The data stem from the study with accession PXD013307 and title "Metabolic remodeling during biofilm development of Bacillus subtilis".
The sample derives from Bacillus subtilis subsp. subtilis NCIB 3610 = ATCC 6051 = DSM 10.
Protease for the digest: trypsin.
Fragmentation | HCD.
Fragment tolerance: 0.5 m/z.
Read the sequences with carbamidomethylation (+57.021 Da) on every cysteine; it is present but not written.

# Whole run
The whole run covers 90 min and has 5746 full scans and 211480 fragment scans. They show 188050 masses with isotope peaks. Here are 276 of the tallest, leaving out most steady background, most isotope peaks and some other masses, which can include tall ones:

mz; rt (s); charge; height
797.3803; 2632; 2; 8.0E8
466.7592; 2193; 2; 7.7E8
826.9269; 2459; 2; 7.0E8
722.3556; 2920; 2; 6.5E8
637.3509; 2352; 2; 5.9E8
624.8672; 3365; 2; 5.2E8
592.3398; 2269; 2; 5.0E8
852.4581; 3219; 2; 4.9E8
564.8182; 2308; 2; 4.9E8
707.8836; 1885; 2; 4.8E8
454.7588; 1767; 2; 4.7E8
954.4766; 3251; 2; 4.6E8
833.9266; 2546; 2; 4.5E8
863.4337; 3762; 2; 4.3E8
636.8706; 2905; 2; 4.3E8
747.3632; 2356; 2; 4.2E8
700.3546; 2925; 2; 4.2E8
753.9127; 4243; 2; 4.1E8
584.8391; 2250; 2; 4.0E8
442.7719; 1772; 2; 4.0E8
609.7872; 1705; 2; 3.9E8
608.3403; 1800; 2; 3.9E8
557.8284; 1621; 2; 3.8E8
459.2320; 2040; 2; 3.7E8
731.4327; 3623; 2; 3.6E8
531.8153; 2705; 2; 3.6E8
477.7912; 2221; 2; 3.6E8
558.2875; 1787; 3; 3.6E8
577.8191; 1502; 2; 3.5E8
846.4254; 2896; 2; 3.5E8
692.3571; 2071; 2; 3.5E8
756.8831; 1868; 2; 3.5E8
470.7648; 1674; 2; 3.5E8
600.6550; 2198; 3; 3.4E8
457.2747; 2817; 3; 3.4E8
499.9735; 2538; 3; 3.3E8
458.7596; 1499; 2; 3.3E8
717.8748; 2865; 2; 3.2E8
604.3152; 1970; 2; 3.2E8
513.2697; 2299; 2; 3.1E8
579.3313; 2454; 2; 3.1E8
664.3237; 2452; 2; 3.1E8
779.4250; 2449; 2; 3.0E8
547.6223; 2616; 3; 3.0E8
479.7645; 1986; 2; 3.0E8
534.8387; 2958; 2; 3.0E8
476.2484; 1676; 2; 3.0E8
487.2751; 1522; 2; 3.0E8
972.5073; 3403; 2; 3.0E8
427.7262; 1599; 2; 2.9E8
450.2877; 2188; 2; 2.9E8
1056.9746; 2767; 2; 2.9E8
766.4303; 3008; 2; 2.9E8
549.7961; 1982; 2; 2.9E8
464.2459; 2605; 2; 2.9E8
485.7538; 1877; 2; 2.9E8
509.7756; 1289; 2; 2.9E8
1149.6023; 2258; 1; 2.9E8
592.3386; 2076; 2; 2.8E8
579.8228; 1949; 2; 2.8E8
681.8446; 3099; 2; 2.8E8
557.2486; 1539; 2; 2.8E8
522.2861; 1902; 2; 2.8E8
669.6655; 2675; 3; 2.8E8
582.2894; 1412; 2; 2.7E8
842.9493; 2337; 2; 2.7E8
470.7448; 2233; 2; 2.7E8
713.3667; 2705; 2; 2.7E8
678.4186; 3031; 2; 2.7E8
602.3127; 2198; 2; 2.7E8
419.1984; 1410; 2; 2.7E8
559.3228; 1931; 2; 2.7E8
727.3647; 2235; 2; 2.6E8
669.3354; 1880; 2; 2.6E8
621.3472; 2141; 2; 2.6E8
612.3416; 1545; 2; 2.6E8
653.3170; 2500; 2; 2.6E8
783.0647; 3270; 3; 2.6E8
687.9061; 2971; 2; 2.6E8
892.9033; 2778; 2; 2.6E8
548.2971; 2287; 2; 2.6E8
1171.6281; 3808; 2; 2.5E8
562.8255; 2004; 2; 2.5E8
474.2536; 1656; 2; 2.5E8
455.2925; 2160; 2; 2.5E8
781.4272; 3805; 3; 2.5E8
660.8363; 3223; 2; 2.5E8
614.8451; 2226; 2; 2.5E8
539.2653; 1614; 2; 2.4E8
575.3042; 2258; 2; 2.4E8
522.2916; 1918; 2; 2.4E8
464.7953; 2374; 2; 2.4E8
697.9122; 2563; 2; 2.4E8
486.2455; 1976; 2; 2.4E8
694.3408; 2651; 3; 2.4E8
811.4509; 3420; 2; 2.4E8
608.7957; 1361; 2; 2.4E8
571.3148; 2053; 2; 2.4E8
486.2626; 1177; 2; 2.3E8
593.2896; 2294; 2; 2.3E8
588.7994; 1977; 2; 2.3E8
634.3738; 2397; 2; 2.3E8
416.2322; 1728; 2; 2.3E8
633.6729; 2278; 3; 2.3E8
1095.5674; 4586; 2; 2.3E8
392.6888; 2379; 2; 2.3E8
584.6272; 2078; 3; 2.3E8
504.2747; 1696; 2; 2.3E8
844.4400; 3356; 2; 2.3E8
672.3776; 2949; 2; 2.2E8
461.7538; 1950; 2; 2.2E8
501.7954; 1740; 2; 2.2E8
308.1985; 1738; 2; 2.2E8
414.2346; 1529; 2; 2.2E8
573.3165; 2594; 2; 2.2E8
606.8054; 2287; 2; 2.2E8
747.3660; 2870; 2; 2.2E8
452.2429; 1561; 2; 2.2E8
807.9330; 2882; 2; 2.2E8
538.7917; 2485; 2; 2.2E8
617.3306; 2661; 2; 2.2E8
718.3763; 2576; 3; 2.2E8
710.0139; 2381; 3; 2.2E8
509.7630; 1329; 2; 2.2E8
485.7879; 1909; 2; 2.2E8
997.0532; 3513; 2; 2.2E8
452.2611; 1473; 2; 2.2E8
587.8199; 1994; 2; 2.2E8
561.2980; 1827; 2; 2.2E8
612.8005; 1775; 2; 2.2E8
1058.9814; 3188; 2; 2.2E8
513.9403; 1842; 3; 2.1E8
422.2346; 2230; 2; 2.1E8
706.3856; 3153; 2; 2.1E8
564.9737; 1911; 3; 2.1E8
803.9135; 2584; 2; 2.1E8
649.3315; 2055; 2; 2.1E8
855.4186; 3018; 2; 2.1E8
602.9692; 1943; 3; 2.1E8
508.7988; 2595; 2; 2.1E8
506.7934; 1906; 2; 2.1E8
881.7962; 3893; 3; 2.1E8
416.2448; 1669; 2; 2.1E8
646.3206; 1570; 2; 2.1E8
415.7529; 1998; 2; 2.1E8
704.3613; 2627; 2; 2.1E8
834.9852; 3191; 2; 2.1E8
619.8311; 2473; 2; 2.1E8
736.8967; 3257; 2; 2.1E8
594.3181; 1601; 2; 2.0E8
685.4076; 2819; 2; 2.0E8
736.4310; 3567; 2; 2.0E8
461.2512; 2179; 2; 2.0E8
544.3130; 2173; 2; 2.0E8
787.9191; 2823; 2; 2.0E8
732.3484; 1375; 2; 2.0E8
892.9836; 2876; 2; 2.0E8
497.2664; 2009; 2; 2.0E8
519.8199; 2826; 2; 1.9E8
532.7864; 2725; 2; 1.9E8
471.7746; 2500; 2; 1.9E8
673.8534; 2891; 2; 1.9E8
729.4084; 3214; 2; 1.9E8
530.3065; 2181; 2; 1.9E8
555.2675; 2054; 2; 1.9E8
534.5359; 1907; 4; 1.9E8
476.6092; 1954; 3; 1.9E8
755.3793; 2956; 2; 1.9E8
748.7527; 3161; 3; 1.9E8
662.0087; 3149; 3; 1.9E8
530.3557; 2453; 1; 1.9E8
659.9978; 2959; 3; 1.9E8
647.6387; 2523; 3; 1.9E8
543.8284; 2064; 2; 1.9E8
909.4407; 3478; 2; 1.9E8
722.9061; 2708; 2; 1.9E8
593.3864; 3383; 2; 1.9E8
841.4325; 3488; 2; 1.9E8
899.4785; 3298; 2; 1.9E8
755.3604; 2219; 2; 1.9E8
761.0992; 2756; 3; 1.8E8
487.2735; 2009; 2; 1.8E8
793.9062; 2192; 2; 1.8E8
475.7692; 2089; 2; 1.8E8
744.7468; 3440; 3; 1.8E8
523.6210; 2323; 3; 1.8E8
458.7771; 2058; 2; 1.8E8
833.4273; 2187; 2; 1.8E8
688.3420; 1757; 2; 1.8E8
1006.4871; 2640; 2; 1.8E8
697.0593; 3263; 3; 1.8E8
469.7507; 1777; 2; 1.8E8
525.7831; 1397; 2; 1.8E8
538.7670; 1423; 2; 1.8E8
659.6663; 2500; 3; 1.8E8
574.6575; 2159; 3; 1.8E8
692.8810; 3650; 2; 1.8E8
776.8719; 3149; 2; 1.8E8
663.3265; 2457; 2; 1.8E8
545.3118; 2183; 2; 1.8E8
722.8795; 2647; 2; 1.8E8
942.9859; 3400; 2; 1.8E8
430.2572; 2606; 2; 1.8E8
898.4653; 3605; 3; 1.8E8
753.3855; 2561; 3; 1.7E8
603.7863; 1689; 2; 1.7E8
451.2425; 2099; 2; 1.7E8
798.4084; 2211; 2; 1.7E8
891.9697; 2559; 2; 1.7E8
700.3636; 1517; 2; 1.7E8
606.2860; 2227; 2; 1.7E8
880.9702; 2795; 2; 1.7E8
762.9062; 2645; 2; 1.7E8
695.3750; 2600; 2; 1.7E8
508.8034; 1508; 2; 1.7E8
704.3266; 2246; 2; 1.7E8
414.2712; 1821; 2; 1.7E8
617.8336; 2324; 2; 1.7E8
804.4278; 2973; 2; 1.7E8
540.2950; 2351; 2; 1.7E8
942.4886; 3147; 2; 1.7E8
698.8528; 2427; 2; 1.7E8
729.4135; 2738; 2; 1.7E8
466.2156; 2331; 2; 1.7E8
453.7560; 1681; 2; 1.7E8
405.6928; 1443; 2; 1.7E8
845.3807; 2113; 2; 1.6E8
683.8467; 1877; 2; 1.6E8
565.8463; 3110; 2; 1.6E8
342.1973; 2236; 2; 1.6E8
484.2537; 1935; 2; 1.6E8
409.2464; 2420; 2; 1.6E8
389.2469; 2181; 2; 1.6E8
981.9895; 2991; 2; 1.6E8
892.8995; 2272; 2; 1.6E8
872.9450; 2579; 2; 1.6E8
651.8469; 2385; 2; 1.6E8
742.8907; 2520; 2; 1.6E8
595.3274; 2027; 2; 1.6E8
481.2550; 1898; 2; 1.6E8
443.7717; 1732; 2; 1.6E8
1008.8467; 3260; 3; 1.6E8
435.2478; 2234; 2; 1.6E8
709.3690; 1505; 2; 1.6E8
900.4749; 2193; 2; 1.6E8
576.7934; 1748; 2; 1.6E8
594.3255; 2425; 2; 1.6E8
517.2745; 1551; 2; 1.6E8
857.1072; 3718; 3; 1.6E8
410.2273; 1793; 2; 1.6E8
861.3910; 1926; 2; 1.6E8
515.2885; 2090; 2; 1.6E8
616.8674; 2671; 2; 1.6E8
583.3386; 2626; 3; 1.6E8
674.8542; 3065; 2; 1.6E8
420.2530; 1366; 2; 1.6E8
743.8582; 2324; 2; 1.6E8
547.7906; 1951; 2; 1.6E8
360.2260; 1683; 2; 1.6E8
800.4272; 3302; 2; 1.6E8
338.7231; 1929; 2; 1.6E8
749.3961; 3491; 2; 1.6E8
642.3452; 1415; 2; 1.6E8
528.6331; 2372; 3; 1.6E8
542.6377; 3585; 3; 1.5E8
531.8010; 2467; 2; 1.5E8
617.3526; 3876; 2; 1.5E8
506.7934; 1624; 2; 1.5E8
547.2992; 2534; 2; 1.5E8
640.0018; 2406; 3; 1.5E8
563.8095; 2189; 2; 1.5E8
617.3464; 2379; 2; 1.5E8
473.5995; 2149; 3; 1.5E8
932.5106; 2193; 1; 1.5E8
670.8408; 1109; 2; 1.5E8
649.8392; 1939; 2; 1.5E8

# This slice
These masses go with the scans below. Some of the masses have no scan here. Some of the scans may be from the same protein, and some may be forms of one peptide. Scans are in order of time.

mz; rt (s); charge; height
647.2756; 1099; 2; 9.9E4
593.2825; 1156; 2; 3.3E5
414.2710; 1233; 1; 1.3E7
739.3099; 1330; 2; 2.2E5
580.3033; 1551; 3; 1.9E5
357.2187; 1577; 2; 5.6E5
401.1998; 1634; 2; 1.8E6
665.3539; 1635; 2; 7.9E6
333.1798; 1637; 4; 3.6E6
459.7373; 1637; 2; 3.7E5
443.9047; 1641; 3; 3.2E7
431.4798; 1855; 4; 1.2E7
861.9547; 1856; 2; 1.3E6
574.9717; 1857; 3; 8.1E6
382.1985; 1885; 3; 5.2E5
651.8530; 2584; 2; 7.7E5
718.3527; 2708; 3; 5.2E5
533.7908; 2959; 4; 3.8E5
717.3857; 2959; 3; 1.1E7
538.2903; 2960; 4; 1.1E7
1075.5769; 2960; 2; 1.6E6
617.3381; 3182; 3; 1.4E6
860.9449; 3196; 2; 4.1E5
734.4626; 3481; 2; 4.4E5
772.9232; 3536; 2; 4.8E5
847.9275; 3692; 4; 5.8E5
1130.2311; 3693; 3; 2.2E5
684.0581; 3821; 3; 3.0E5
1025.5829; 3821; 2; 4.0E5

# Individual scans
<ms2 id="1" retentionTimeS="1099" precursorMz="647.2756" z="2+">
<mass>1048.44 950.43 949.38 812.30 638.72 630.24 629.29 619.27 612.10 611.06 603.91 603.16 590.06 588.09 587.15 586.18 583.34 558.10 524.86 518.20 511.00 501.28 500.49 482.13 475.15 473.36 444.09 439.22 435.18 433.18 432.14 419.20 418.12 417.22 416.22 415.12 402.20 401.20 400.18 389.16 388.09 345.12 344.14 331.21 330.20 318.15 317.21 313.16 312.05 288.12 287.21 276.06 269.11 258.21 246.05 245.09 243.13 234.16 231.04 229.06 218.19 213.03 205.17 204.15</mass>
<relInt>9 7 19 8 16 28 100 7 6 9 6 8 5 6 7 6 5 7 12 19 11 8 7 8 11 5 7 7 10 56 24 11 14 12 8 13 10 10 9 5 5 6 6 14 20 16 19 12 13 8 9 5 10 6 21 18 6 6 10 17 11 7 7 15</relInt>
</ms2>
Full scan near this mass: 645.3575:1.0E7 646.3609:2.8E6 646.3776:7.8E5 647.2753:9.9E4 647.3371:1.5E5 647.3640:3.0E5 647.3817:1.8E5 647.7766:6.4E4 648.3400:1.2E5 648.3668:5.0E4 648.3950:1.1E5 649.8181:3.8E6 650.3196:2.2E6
Peak labels:
276.06 → y2 +EK
439.22 → y3 +Y
812.30 → y6 +EED
949.38 → y7 +H
475.15 → y7++
1048.44 → y8 +V
524.86 → y8++
246.05 → b2 +NM
345.12 → b3 +V
482.13 → b4 +H
258.21 → y2-H2O
229.06 → b2-NH3
218.19 → a2
317.21 → a3
583.34 → a5
950.43 → y7 M+1
Proposed sequence: NMVHEEDYEK
Confidence: very likely, 90%
Lower-ranked matches: none
From: Uncharacterized HTH-type transcriptional regulator YdeF (ydeF, P96663)

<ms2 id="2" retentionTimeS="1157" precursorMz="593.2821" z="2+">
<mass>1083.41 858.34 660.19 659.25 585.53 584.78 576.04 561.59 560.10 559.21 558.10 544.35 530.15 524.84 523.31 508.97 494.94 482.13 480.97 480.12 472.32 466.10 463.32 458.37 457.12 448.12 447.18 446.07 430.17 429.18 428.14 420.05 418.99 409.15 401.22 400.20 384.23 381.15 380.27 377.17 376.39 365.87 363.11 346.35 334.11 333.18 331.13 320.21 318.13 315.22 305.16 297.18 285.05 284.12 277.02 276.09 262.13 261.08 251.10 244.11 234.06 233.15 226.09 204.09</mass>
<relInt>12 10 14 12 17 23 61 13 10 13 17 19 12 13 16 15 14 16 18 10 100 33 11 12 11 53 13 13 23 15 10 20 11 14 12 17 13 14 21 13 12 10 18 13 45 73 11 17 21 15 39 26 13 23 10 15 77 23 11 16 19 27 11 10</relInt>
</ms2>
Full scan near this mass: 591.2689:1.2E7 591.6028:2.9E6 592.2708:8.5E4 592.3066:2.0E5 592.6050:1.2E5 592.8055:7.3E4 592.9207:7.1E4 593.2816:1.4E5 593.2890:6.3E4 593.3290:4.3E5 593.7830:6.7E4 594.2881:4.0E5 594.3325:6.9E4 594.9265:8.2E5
Peak labels: nothing assigned
Proposed sequence: unidentified

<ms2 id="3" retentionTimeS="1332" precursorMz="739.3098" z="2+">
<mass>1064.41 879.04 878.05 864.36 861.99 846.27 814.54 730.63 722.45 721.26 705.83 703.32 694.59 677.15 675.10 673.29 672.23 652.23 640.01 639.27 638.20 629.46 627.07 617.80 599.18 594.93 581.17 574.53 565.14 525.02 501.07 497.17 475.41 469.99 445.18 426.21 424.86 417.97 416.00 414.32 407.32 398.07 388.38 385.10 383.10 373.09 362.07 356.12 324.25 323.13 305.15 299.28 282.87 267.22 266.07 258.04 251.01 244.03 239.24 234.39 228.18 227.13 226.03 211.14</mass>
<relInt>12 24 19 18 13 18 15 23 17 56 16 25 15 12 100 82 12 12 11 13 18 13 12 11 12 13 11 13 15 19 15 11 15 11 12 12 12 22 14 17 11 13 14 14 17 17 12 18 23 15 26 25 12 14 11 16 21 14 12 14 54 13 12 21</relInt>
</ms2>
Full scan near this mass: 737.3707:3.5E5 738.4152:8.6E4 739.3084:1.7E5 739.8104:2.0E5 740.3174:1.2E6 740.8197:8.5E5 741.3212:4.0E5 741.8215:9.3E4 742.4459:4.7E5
Peak labels: nothing assigned
Proposed sequence: unassigned

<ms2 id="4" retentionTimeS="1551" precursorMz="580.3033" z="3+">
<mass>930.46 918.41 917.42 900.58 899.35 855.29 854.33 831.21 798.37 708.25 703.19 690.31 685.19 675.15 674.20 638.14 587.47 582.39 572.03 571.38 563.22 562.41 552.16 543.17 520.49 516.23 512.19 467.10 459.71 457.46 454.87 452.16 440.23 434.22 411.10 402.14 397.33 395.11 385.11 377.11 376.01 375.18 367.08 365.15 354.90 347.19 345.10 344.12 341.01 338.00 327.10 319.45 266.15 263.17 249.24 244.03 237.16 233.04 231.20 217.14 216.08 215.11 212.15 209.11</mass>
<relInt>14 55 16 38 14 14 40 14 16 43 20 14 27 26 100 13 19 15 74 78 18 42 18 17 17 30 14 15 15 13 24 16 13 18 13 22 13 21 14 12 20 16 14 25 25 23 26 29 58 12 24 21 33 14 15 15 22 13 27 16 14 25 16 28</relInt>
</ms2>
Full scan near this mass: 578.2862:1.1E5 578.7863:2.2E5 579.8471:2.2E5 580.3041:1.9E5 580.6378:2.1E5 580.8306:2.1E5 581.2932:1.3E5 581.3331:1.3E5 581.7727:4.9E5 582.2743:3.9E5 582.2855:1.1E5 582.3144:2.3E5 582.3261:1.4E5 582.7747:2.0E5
Peak labels:
341.01 → y3 +GHK
440.23 → y4 +V
831.21 → y7 +EDM(+15.99)
918.41 → y8 +S
459.71 → y8++
516.23 → y9++ +I
266.15 → b2 +KH
365.15 → b3 +V
708.25 → b6 +PVF
354.90 → b6++
411.10 → b7++ +I
454.87 → b8++ +S
685.19 → y6-NH3
347.19 → b3-H2O
690.31 → b6-H2O
Proposed sequence: KHVPVFISEDM(+15.99)VGHK
Confidence: near certain, 99%
Lower-ranked matches: none
From: Small ribosomal subunit protein uS19 (rpsS, P21476)

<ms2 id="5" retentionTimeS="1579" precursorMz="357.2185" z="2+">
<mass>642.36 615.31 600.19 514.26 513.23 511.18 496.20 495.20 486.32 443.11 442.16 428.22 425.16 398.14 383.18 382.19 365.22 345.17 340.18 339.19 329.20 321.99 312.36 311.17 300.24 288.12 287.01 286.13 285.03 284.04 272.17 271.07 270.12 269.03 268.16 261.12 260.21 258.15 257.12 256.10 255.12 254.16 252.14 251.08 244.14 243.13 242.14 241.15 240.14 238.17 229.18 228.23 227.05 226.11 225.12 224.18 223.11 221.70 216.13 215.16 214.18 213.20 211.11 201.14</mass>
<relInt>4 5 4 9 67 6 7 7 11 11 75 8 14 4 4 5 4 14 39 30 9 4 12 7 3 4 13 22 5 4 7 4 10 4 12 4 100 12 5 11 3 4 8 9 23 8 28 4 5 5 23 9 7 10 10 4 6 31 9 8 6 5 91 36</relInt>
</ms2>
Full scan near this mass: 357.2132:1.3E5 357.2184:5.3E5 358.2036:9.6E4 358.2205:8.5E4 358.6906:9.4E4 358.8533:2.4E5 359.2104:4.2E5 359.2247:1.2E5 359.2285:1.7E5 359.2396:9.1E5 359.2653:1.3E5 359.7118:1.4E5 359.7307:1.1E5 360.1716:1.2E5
Peak labels:
345.17 → y3 +GLR
442.16 → y4 +P
221.70 → y4++
513.23 → y5 +A
201.14 → b2 +SL
272.17 → b3 +A
270.12 → y2-H2O
425.16 → y4-NH3
496.20 → y5-NH3
254.16 → b3-H2O
244.14 → a3
443.11 → y4 M+1
514.26 → y5 M+1
Proposed sequence: SLAPGLR
Confidence: likely, 70%
Lower-ranked matches: none
From: Uncharacterized HTH-type transcriptional regulator YdeF (ydeF, P96663), if the peptide is right

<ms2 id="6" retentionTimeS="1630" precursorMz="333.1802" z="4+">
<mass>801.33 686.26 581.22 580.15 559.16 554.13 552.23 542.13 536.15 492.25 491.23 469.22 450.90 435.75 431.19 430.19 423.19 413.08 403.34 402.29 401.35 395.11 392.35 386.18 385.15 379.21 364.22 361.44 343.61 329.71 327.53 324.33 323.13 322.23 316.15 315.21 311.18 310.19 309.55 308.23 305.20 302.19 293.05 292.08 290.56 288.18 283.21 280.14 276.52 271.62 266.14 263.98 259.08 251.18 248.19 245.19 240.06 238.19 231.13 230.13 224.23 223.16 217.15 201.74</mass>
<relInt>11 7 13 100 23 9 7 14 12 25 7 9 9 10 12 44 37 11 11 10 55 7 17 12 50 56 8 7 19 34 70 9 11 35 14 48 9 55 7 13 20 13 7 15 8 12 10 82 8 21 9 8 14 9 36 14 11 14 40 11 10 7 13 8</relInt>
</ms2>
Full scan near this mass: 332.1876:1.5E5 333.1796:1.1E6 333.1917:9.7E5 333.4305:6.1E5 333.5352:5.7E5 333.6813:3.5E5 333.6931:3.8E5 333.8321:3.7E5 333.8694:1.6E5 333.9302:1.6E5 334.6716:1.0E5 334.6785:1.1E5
Peak labels:
248.19 → y2 +TK
379.21 → y3 +M
492.25 → y4 +L
315.21 → y5++ +H
686.26 → y6 +G
343.61 → y6++
801.33 → y7 +D
450.90 → y8++ +V
283.21 → b3 +KGP
430.19 → b4 +F
280.14 → b8+++
542.13 → b10++ +LM
266.14 → b3-NH3
401.35 → y7++ or y11+++
431.19 → b4 M+1
Proposed sequence: KGPFVDGHLMTK
Confidence: near certain, 99%
Lower-ranked matches: none
From: Small ribosomal subunit protein uS19 (rpsS, P21476)

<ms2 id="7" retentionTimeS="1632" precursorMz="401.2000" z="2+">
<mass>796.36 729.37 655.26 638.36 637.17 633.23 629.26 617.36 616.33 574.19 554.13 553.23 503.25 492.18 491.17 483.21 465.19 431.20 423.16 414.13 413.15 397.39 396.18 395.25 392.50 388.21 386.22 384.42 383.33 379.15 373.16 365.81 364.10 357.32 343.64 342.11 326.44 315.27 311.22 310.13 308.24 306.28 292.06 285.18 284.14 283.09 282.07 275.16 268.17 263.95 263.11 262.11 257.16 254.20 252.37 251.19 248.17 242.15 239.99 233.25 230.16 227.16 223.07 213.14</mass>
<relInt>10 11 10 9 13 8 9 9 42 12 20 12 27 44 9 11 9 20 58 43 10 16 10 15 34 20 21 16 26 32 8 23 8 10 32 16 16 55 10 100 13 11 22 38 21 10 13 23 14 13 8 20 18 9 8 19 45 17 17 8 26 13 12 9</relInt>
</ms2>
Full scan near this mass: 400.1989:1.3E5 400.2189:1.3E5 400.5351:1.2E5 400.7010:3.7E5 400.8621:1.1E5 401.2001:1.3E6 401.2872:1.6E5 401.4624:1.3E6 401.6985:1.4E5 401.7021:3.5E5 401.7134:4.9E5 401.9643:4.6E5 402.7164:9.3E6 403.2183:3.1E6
Compared with scan 6, the neutral mass is about 528.31 Da lighter. The peaks in common include scan 6's y2, y3, y4, y5++ and y6++.
Peak labels:
248.17 → y2 +TK
379.15 → y3 +M
492.18 → y4 +L
629.26 → y5 +H
315.27 → y5++
343.64 → y6++ +G
310.13 → b3 +DGH
423.16 → b4 +L
554.13 → b5 +M
655.26 → b6 +T
292.06 → b3-H2O
637.17 → b6-H2O
282.07 → a3
392.50 → prec-H2O++
Proposed sequence: DGHLMTK
Confidence: near certain, 99%
Lower-ranked matches: none
From: Small ribosomal subunit protein uS19 (rpsS, P21476)

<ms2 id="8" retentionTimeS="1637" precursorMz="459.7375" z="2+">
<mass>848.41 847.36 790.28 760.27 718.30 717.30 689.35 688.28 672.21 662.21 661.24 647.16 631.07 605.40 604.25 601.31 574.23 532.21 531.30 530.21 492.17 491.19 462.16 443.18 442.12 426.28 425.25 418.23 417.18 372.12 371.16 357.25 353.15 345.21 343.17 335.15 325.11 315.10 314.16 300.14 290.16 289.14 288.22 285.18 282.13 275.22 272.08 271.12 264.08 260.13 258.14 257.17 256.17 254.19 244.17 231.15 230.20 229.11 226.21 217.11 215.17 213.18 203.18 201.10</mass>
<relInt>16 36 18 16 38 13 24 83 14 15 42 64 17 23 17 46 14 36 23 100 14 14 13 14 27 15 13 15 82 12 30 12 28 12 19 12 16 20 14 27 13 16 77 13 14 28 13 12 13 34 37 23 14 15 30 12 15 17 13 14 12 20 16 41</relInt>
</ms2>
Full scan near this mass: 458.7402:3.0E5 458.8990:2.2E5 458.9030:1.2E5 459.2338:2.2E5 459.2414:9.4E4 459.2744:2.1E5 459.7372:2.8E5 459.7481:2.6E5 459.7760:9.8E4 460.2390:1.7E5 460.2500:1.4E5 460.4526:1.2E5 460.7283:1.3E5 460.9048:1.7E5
Peak labels:
275.22 → y2 +QK
574.23 → y4 +LW
661.24 → y5 +S
790.28 → y6 +E
847.36 → y7 +G
258.14 → b3 +AGE
345.21 → b4 +S
257.17 → y2-H2O
662.21 → y5 M+1
848.41 → y7 M+1
Proposed sequence: AGESLWQK
Confidence: likely, 70%
Lower-ranked matches: none
From: Uncharacterized HTH-type transcriptional regulator YdeF (ydeF, P96663), if the peptide is right

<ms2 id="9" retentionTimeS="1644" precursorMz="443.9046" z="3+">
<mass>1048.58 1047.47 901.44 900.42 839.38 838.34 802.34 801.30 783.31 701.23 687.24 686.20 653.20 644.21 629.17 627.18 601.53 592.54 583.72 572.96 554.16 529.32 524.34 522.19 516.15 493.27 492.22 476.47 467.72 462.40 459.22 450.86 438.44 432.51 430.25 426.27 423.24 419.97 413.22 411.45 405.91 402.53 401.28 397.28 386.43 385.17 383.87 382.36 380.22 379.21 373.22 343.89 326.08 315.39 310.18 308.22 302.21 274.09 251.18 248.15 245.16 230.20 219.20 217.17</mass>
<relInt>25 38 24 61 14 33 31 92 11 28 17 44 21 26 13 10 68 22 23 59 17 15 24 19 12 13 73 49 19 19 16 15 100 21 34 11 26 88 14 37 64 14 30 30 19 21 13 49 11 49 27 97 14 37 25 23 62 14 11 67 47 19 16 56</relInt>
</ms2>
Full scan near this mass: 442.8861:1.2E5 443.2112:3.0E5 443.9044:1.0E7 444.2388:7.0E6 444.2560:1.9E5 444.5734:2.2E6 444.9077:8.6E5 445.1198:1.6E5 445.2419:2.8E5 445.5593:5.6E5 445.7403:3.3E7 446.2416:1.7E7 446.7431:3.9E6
The same neutral mass as scan 6, in a different charge state and at about the same time. The peaks in common include that scan's b4, y2, y3, y4, y6, y6++, y7 and y8++.
Peak labels:
248.15 → y2 +TK
379.21 → y3 +M
492.22 → y4 +L
629.17 → y5 +H
686.20 → y6 +G
343.89 → y6++
801.30 → y7 +D
900.42 → y8 +V
450.86 → y8++
1047.47 → y9 +F
524.34 → y9++
572.96 → y10++ +P
382.36 → y10+++
601.53 → y11++ +G
430.25 → b4
529.32 → b5 +V
644.21 → b6 +D
701.23 → b7 +G
838.34 → b8 +H
419.97 → b8++
476.47 → b9++ +L
783.31 → y7-H2O
401.28 → y7++ or y11+++
592.54 → b11++ or y11-H2O++
380.22 → y3 M+1
493.27 → y4 M+1
687.24 → y6 M+1
802.34 → y7 M+1
839.38 → b8 M+1
901.44 → y8 M+1
1048.58 → y9 M+1
Proposed sequence: KGPFVDGHLMTK
Confidence: near certain, 99%
Lower-ranked matches: none
From: Small ribosomal subunit protein uS19 (rpsS, P21476)

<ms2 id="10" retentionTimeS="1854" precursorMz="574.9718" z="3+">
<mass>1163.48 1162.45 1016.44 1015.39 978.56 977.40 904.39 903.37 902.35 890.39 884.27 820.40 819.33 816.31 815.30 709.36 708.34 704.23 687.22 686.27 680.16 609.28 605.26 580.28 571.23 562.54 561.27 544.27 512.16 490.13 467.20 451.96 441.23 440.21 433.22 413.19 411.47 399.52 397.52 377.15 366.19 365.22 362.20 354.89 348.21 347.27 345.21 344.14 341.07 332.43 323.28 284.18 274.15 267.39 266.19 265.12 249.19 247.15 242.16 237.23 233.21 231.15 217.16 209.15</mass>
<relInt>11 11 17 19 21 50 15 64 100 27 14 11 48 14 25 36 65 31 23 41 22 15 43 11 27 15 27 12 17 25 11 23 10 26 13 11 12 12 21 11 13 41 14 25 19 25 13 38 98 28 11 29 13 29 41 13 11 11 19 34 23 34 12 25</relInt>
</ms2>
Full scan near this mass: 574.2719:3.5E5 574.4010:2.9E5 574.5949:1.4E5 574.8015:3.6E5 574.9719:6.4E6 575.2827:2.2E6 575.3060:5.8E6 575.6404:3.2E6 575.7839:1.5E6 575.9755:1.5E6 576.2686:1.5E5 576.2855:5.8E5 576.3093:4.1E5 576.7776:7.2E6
Against scan 4, the neutral mass is about 15.99 Da lighter. Shared peaks include that scan's b2, b3, b6, b6++, b7++, y3 and y4. Shifted by that mass, divided by the ion's charge: that scan's y7 to 815.30, y8 to 902.35, y8++ to 451.96.
Peak labels:
284.18 → y2 +HK
341.07 → y3 +G
440.21 → y4 +V
571.23 → y5 +M
686.27 → y6 +D
344.14 → y6++
815.30 → y7 +E
902.35 → y8 +S
451.96 → y8++
1015.39 → y9 +I
1162.45 → y10 +F
266.19 → b2 +KH
365.22 → b3 +V
561.27 → b5 +PV
708.34 → b6 +F
354.89 → b6++
411.47 → b7++ +I
544.27 → b5-NH3
366.19 → b3 M+1
441.23 → y4 M+1
687.22 → y6 M+1
709.36 → b6 M+1
816.31 → y7 M+1
903.37 → y8 M+1
Proposed sequence: KHVPVFISEDMVGHK
Confidence: near certain, 99%
Lower-ranked matches: none
From: Small ribosomal subunit protein uS19 (rpsS, P21476)

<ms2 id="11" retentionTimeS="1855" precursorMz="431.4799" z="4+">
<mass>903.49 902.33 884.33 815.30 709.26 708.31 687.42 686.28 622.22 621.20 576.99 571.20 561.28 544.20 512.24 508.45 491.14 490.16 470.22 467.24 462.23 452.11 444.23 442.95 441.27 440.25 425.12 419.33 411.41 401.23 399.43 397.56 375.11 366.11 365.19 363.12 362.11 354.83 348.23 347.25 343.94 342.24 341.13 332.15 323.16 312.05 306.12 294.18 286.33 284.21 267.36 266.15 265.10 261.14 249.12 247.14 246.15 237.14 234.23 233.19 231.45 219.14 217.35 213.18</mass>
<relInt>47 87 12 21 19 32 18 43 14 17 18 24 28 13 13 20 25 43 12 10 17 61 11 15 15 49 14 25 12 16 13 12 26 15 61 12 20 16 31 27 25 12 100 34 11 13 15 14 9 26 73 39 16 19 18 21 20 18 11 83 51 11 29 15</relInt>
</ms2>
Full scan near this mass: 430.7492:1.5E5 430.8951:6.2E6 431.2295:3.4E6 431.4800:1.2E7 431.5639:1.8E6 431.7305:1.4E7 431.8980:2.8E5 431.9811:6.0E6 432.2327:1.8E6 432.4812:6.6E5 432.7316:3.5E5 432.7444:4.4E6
Same neutral mass as scan 10, at another charge and at about the same time. Recurring here: that scan's y2, y3, y4, y5, y6, y7, y8 and y8++.
Peak labels:
284.21 → y2 +HK
341.13 → y3 +G
440.25 → y4 +V
571.20 → y5 +M
686.28 → y6 +D
815.30 → y7 +E
902.33 → y8 +S
452.11 → y8++
508.45 → y9++ +I
266.15 → b2 +KH
365.19 → b3 +V
462.23 → b4 +P
561.28 → b5 +V
708.31 → b6 +F
354.83 → b6++
411.41 → b7++ +I
576.99 → b10++ +SED
323.16 → y3-H2O
249.12 → b2-NH3
444.23 → b4-H2O
366.11 → b3 M+1
441.27 → y4 M+1
687.42 → y6 M+1
903.49 → y8 M+1
Proposed sequence: KHVPVFISEDMVGHK
Confidence: near certain, 99%
Lower-ranked matches: none
From: Small ribosomal subunit protein uS19 (rpsS, P21476)

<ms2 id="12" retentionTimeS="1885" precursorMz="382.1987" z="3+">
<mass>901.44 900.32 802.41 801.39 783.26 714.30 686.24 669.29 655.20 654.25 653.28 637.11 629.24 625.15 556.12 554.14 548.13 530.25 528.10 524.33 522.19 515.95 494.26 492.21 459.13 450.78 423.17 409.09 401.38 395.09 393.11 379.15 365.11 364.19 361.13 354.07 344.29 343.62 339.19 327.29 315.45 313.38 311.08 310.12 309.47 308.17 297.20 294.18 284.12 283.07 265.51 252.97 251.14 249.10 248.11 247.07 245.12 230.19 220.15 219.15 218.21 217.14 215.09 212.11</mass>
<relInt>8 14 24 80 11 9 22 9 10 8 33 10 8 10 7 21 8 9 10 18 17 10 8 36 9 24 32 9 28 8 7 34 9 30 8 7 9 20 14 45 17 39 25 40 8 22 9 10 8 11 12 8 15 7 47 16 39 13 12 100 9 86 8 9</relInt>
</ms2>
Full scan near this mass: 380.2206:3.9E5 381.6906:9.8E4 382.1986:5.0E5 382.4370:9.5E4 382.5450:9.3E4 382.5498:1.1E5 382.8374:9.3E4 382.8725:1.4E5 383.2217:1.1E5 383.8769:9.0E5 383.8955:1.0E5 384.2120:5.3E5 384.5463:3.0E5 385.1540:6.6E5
Compared with scan 6, this peptide measures about 185.12 Da lighter. Recurring here: scan 6's y2, y3, y4, y5++, y6, y6++, y7 and y8++. Shifted by that mass: that scan's b4 to 245.12 (b2 here).
Peak labels:
248.11 → y2 +TK
379.15 → y3 +M
492.21 → y4 +L
629.24 → y5 +H
315.45 → y5++
686.24 → y6 +G
343.62 → y6++
801.39 → y7 +D
401.38 → y7++
900.32 → y8 +V
450.78 → y8++
524.33 → y9++ +F
245.12 → b2 +PF
459.13 → b4 +VD
653.28 → b6 +GH
327.29 → b6++
361.13 → y3-H2O
669.29 → y6-NH3
217.14 → a2
654.25 → b6 M+1
802.41 → y7 M+1
901.44 → y8 M+1
Proposed sequence: PFVDGHLMTK
Confidence: near certain, 99%
Lower-ranked matches: none
From: Small ribosomal subunit protein uS19 (rpsS, P21476)

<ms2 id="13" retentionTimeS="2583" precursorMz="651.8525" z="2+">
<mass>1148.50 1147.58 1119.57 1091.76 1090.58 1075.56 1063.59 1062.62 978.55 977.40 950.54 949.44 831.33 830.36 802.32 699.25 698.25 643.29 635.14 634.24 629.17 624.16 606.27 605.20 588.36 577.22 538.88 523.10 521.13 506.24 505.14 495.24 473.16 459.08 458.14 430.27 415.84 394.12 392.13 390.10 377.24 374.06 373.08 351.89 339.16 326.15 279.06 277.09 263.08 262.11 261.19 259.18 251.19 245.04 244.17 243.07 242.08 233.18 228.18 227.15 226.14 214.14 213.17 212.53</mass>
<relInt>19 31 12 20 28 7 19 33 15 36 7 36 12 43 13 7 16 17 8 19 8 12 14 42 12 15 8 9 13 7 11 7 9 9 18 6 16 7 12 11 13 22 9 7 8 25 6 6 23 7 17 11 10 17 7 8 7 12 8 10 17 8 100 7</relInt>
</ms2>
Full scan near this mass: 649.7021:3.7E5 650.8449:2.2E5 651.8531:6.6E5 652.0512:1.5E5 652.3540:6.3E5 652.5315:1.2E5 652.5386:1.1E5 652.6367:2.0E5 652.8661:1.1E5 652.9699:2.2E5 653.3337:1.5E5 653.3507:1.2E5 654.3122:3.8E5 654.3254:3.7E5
Peak labels:
213.17 → y2 +GH
326.15 → y3 +I
473.16 → y4 +F
698.25 → y6 +PQ
458.14 → b4
605.20 → b5 +F
830.36 → b7 +PQ
415.84 → b7++
977.40 → b8 +F
1090.58 → b9 +I
1147.58 → b10 +G
226.14 → b2-H2O
430.27 → a4
577.22 → a5
949.44 → a8
1119.57 → a10
606.27 → b5 M+1
699.25 → y6 M+1
831.33 → b7 M+1
978.55 → b8 M+1
1091.76 → b9 M+1
1148.50 → b10 M+1
Proposed sequence: RSTIFPQFIGH
Confidence: near certain, 99%
Lower-ranked matches: none
From: Small ribosomal subunit protein uS19 (rpsS, P21476)

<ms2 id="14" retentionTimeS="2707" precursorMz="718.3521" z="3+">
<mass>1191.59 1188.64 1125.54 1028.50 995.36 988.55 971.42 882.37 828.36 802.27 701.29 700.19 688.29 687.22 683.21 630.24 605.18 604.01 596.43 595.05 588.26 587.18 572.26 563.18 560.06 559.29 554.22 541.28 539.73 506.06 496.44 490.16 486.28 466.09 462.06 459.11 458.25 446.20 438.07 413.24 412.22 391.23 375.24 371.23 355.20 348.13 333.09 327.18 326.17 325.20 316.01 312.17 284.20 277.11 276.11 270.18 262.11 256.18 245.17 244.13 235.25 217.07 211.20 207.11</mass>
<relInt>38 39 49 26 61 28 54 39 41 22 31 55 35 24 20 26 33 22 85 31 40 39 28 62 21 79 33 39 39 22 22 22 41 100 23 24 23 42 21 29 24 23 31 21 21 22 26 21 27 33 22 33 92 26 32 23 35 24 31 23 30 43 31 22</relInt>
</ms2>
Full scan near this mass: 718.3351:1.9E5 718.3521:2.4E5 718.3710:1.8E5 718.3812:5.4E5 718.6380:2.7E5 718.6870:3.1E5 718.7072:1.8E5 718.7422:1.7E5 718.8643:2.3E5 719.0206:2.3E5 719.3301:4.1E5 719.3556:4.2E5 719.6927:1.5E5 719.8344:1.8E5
Peak labels:
262.11 → y2 +DK
375.24 → y3 +I
1188.64 → y10
595.05 → y10++
1028.50 → y17++
211.20 → b2 +PI
325.20 → b3 +N
412.22 → b4 +S
688.29 → b6 +FE
802.27 → b7 +N
244.13 → y2-H2O
588.26 → b10-H2O++
541.28 → b5-H2O or y5-H2O
559.29 → y5 or b5
Proposed sequence: PINSFENYPMSWKPSIDK
Confidence: near certain, 99%
Lower-ranked matches: none
From: Uncharacterized HTH-type transcriptional regulator YdeF (ydeF, P96663)

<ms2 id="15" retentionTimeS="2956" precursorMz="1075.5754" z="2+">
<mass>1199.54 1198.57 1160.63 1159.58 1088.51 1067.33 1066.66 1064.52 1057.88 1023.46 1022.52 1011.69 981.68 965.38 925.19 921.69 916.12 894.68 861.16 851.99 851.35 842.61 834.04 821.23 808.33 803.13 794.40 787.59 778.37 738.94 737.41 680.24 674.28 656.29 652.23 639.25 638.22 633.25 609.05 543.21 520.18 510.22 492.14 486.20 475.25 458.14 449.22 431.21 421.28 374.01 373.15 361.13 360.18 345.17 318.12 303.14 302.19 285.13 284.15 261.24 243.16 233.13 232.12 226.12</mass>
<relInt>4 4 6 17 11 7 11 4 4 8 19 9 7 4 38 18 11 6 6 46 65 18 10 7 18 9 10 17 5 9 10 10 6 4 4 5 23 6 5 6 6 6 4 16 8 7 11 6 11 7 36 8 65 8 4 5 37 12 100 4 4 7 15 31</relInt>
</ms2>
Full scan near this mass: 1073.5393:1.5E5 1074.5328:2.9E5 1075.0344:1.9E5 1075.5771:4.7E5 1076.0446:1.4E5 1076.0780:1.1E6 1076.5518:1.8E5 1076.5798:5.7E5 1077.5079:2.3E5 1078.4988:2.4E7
Peak labels:
360.18 → y3 +GRK
475.25 → y4 +D
638.22 → y5 +Y
737.41 → y6 +V
808.33 → y7 +A
921.69 → y8 +I
1022.52 → y9 +T
1159.58 → y10 +H
609.05 → y11++ +G
738.94 → y13++ +FI
851.35 → y15++ +PQ
925.19 → y16++ +F
981.68 → y17++ +I
302.19 → b3 +STI
449.22 → b4 +F
674.28 → b6 +PQ
821.23 → b7 +F
458.14 → y4-NH3
1198.57 → y11-H2O
842.61 → y15-H2O++
284.15 → b3-H2O
431.21 → b4-H2O
656.29 → b6-H2O
421.28 → a4
803.13 → y14++ or b7-H2O
1066.66 → prec-H2O++
361.13 → y3 M+1
639.25 → y5 M+1
1023.46 → y9 M+1
1160.63 → y10 M+1
Proposed sequence: STIFPQFIGHTIAVYDGRK
Confidence: near certain, 99%
Lower-ranked matches: none
From: Small ribosomal subunit protein uS19 (rpsS, P21476)

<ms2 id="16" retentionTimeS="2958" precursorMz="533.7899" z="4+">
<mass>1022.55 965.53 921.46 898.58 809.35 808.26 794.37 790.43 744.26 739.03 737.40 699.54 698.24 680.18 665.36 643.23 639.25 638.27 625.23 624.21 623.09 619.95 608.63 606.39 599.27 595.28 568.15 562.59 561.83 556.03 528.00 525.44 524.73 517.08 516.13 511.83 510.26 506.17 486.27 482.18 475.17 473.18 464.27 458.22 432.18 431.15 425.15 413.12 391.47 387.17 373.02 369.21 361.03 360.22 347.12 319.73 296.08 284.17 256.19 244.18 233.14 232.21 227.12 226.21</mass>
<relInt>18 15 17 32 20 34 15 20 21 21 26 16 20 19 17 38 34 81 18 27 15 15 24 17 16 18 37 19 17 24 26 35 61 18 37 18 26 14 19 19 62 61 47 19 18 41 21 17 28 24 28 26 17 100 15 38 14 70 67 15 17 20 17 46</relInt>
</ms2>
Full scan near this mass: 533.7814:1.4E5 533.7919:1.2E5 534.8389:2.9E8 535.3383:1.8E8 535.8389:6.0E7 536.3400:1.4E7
Compared with scan 15, the neutral mass is about 18.01 Da lighter. Shared peaks include scan 15's y3, y4, y5, y6, y7, y8, y9 and y11++. Shifted by that mass: scan 15's b3 to 284.17, b4 to 431.15.
Peak labels:
360.22 → y3 +GRK
475.17 → y4 +D
638.27 → y5 +Y
319.73 → y5++
737.40 → y6 +V
369.21 → y6++
808.26 → y7 +A
921.46 → y8 +I
1022.55 → y9 +T
511.83 → y9++
608.63 → y11++ +GH
665.36 → y12++ +I
568.15 → y15+++ +PQF
284.17 → b3 +ST(-18.01)I
431.15 → b4 +F
556.03 → b10++
606.39 → b11++ +T
698.24 → b13++ +IA
458.22 → y4-NH3
790.43 → y7-H2O
413.12 → b4-H2O
510.26 → b5-H2O
256.19 → a3
739.03 → y13++ or b14-H2O++
361.03 → y3 M+1
639.25 → y5 M+1
809.35 → y7 M+1
Proposed sequence: ST(-18.01)IFPQFIGHTIAVYDGRK
Confidence: toss-up, 50%
Lower-ranked matches: S(-18.01)TIFPQFIGHTIAVYDGRK - long shot, 35%
The doubt is over which residue is modified.
From: Small ribosomal subunit protein uS19 (rpsS, P21476)

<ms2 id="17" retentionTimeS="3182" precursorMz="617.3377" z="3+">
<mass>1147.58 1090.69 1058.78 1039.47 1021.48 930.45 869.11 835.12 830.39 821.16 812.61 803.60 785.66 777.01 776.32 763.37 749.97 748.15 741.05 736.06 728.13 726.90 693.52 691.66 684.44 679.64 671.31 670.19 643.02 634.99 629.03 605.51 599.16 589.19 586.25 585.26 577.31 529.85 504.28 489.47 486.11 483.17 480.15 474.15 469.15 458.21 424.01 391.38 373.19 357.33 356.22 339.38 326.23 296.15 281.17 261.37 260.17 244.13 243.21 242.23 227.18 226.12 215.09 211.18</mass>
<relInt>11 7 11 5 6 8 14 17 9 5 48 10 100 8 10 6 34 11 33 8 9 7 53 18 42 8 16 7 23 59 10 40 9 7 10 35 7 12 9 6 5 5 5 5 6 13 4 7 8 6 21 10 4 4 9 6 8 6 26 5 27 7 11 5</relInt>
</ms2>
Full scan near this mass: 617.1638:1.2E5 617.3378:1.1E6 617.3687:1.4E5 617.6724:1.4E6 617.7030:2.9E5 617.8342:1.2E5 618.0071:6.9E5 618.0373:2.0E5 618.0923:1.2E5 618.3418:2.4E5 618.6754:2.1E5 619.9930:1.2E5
Relative to scan 13, this peptide measures about 547.30 Da heavier. Recurring here: scan 13's b4, b5, b7, b9 and b10.
Peak labels:
281.17 → y2 +VY
458.21 → b4
605.51 → b5 +F
830.39 → b7 +PQ
489.47 → b8++ +F
1090.69 → b9 +I
1147.58 → b10 +G
643.02 → b11++ +H
693.52 → b12++ +T
749.97 → b13++ +I
785.66 → b14++ +A
835.12 → b15++ +V
226.12 → b2-H2O
227.18 → b2-NH3
741.05 → b13-H2O++
776.32 → b14-H2O++
577.31 → a5
684.44 → b12-H2O++ or b6-H2O
Proposed sequence: RSTIFPQFIGHTIAVY
Confidence: near certain, 99%
Lower-ranked matches: none
From: Small ribosomal subunit protein uS19 (rpsS, P21476)

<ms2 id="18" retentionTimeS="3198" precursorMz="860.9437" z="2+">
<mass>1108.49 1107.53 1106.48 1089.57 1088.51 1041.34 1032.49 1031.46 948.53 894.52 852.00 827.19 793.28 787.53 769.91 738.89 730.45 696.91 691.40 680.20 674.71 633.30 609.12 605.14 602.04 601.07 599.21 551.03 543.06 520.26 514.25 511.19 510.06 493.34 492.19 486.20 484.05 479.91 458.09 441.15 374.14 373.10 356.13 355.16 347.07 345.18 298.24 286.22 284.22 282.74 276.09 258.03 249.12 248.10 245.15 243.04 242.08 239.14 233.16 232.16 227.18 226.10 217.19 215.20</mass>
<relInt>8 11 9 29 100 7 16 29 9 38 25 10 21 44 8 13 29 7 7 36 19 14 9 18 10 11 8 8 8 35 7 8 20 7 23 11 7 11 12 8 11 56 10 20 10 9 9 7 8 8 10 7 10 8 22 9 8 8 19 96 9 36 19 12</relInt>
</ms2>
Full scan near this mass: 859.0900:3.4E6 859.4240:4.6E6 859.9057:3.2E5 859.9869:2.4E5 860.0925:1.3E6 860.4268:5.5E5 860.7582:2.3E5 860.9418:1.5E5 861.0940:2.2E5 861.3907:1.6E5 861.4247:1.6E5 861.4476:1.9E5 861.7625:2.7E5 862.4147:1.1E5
Peak labels:
232.16 → y2 +GR
347.07 → y3 +D
510.06 → y4 +Y
609.12 → y5 +V
680.20 → y6 +A
793.28 → y7 +I
894.52 → y8 +T
1031.46 → y9 +H
1088.51 → y10 +G
738.89 → y13++ +QFI
787.53 → y14++ +P
245.15 → b2 +FP
373.10 → b3 +Q
520.26 → b4 +F
633.30 → b5 +I
827.19 → b7 +GH
1041.34 → b9 +TI
355.16 → b3-H2O
217.19 → a2
345.18 → a3
492.19 → a4 or y4-H2O
852.00 → prec-H2O++
374.14 → b3 M+1
511.19 → y4 M+1
1032.49 → y9 M+1
1089.57 → y10 M+1
Proposed sequence: FPQFIGHTIAVYDGR
Confidence: near certain, 99%
Lower-ranked matches: none
From: Small ribosomal subunit protein uS19 (rpsS, P21476)

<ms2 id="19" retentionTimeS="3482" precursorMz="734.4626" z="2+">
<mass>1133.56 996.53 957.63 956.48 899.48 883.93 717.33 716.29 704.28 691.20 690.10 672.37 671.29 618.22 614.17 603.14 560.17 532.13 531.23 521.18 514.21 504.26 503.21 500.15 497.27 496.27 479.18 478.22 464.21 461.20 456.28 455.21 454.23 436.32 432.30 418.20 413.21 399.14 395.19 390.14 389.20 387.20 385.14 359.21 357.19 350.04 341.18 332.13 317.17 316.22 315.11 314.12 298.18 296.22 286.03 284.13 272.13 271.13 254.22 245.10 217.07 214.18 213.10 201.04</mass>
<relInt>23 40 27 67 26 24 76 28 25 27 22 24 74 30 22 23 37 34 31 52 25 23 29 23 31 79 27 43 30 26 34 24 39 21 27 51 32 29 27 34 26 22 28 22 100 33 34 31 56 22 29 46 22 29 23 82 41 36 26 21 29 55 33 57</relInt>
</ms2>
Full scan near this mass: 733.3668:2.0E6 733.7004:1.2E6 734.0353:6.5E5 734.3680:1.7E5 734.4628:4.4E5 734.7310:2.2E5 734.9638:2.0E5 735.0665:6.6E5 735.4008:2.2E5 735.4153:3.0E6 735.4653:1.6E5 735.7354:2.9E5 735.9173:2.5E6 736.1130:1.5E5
Peak labels:
357.19 → y3 +PIK
456.28 → y4 +V
996.53 → y9
201.04 → b2 +TV
272.13 → b3 +A
359.21 → b4 +S
672.37 → b7 +LLS
899.48 → b9 +VQ
341.18 → b4-H2O
454.23 → b5-H2O
Proposed sequence: TVASLLSVQIVPIK
Confidence: near certain, 99%
Lower-ranked matches: none
From: Uncharacterized HTH-type transcriptional regulator YdeF (ydeF, P96663)

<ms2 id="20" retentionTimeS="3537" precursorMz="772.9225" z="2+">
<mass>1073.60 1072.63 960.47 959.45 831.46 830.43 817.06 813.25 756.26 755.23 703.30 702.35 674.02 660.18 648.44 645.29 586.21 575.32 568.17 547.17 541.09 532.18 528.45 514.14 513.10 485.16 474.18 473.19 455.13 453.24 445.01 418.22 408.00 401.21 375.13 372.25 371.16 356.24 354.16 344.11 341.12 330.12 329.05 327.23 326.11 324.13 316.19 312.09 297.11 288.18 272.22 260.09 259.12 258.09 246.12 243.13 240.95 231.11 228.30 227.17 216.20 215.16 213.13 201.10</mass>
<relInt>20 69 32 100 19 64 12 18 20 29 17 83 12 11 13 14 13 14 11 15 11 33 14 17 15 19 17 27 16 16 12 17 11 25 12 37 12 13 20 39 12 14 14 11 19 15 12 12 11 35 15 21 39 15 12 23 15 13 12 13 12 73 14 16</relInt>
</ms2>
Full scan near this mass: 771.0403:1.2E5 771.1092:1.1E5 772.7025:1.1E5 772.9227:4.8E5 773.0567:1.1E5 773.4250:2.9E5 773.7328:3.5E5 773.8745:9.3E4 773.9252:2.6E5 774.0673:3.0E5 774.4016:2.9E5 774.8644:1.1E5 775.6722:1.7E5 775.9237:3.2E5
Peak labels:
288.18 → y2 +LR
401.21 → y3 +I
532.18 → y4 +M
645.29 → y5 +L
702.35 → y6 +G
830.43 → y7 +Q
959.45 → y8 +E
1072.63 → y9 +L
215.16 → b2 +TL
344.11 → b3 +E
473.19 → b4 +E
586.21 → b5 +L
326.11 → b3-H2O
455.13 → b4-H2O
568.17 → b5-H2O
316.19 → a3
703.30 → y6 M+1
831.46 → y7 M+1
960.47 → y8 M+1
1073.60 → y9 M+1
Proposed sequence: TLEELEQGLMILR
Confidence: near certain, 99%
Lower-ranked matches: none
From: Uncharacterized HTH-type transcriptional regulator YdeF (ydeF, P96663)

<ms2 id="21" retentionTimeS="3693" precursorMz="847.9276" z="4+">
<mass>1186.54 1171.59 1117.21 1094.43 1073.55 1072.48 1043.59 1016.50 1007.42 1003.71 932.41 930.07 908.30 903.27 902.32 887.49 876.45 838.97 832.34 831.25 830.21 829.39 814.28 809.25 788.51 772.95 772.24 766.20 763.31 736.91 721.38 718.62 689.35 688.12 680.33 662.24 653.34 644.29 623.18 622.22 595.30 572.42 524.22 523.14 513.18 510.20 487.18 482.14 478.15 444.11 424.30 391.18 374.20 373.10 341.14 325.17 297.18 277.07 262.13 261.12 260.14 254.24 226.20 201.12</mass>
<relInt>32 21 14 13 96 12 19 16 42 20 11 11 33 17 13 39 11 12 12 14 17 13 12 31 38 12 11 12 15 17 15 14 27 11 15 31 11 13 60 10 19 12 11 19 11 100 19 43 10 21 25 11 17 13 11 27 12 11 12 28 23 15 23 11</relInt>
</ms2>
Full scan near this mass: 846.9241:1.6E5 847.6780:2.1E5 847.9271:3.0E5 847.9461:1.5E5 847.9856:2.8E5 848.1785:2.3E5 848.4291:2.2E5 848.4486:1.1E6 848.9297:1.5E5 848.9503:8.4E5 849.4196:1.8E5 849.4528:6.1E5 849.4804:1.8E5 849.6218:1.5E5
Peak labels:
444.11 → y4
572.42 → y5 +K
932.41 → y8 +SLC
1003.71 → y9 +A
829.39 → y16++
1007.42 → y20++
391.18 → b4
1043.59 → b10
688.12 → b13++ +LFA
Proposed sequence: GGFETSVDHILFANGGQNAIAATLASLCKPGDR isolated at M+1
Confidence: very likely, 85%
Lower-ranked matches: none
From: Uncharacterized HTH-type transcriptional regulator YdeF (ydeF, P96663)

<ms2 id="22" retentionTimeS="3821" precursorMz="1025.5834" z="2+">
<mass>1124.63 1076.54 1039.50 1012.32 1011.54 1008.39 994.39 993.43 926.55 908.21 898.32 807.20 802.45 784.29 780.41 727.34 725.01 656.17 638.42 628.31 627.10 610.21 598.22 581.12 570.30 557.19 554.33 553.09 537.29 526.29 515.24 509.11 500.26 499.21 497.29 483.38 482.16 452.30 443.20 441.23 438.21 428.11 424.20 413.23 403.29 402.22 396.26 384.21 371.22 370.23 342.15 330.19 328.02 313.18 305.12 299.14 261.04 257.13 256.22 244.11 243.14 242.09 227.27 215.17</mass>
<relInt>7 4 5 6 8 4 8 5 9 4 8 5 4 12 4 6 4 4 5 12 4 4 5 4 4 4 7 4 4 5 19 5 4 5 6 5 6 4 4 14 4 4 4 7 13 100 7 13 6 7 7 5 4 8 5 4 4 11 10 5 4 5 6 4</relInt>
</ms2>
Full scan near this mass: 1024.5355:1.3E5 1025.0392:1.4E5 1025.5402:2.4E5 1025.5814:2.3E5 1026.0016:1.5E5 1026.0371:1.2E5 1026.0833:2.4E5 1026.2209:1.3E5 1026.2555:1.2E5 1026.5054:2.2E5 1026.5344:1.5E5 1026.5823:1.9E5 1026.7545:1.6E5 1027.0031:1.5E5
Peak labels:
305.12 → y3 +GTK
402.22 → y4 +P
515.24 → y5 +L
628.31 → y6 +L
727.34 → y7 +V
784.29 → y8 +G
256.22 → b3 +ALA
313.18 → b4 +G
441.23 → b5 +Q
554.33 → b6 +L
926.55 → b9 +EQD
1039.50 → b10 +I
384.21 → y4-H2O
994.39 → y10-NH3
424.20 → b5-NH3
537.29 → b6-NH3
413.23 → a5
526.29 → a6
403.29 → y4 M+1
Proposed sequence: ALAGQLEQDILNGVLLPGTK
Confidence: toss-up, 50%
Lower-ranked matches: ALAGQLEQDIINGVLIPGTK - toss-up, 50%
Mass alone cannot separate the I and L versions.
From: Uncharacterized HTH-type transcriptional regulator YdeF (ydeF, P96663)

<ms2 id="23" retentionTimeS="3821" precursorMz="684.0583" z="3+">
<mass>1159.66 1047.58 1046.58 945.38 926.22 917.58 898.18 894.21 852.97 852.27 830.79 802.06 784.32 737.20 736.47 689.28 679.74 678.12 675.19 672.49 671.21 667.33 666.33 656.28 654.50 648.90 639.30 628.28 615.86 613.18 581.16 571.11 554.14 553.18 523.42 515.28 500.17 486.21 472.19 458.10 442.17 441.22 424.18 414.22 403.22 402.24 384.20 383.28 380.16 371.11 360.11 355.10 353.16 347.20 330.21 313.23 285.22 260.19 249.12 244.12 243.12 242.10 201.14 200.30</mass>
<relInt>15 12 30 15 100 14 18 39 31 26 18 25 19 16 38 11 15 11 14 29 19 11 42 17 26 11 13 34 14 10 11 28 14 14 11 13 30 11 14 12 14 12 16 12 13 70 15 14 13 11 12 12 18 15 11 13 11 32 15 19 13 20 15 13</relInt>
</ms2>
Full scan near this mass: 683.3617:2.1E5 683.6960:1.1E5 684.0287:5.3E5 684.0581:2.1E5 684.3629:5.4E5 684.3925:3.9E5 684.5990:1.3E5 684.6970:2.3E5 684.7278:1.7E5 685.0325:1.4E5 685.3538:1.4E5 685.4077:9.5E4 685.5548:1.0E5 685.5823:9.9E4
Peak labels:
402.24 → y4
515.28 → y5 +L
628.28 → y6 +L
784.32 → y8 +GV
313.23 → b4
441.22 → b5 +Q
926.22 → b9
678.12 → prec-H2O+++
403.22 → y4 M+1
Proposed sequence: ALAGQLEQDILNGVLLPGTK
Confidence: toss-up, 45%
Lower-ranked matches: ALAGQLEQDIINGVLIPGTK - toss-up, 45%
Mass alone cannot separate the I and L versions.
From: Uncharacterized HTH-type transcriptional regulator YdeF (ydeF, P96663)

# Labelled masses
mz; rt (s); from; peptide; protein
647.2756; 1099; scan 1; NMVHEEDYEK; ydeF
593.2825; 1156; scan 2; not assigned; -
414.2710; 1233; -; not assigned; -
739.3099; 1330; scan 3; not assigned; -
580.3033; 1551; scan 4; KHVPVFISEDM(+15.99)VGHK; rpsS
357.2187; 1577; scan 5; SLAPGLR (uncertain); ydeF, if the peptide is right
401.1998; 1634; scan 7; DGHLMTK; rpsS
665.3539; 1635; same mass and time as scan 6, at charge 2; KGPFVDGHLMTK; rpsS
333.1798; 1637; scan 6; KGPFVDGHLMTK; rpsS
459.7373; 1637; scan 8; AGESLWQK (uncertain); ydeF, if the peptide is right
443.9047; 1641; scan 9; KGPFVDGHLMTK; rpsS
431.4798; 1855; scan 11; KHVPVFISEDMVGHK; rpsS
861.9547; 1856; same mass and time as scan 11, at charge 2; KHVPVFISEDMVGHK; rpsS
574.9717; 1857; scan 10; KHVPVFISEDMVGHK; rpsS
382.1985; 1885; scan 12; PFVDGHLMTK; rpsS
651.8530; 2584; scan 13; RSTIFPQFIGH; rpsS
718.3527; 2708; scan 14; PINSFENYPMSWKPSIDK; ydeF
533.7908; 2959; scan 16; ST(-18.01)IFPQFIGHTIAVYDGRK (site uncertain); rpsS
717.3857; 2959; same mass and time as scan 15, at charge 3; STIFPQFIGHTIAVYDGRK; rpsS
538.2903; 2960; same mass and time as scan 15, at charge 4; STIFPQFIGHTIAVYDGRK; rpsS
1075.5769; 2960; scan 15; STIFPQFIGHTIAVYDGRK; rpsS
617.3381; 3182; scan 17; RSTIFPQFIGHTIAVY; rpsS
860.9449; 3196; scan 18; FPQFIGHTIAVYDGR; rpsS
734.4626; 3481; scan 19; TVASLLSVQIVPIK; ydeF
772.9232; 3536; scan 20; TLEELEQGLMILR; ydeF
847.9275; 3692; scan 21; GGFETSVDHILFANGGQNAIAATLASLCKPGDR isolated at M+1; ydeF
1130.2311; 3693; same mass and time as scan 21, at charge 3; GGFETSVDHILFANGGQNAIAATLASLCKPGDR isolated at M+1; ydeF
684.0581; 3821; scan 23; ALAGQLEQDILNGVLLPGTK (I or L uncertain); ydeF
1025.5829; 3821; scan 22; ALAGQLEQDILNGVLLPGTK (I or L uncertain); ydeF

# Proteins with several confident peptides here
- Scans 1, 14, 19, 20, 21, 22 and 23: 6 peptides of Uncharacterized HTH-type transcriptional regulator YdeF (ydeF, P96663). These scans cover residues 2-19, 27-46, 128-137, 161-193, 206-219 and 443-455 of its 462 residues. Scans 5 and 8 may belong here too.
- Scans 4, 6, 7, 9, 10, 11, 12, 13, 15, 16, 17 and 18: 8 peptides of Small ribosomal subunit protein uS19 (rpsS, P21476). These scans cover residues 7-18 and 37-70 of its 92 residues.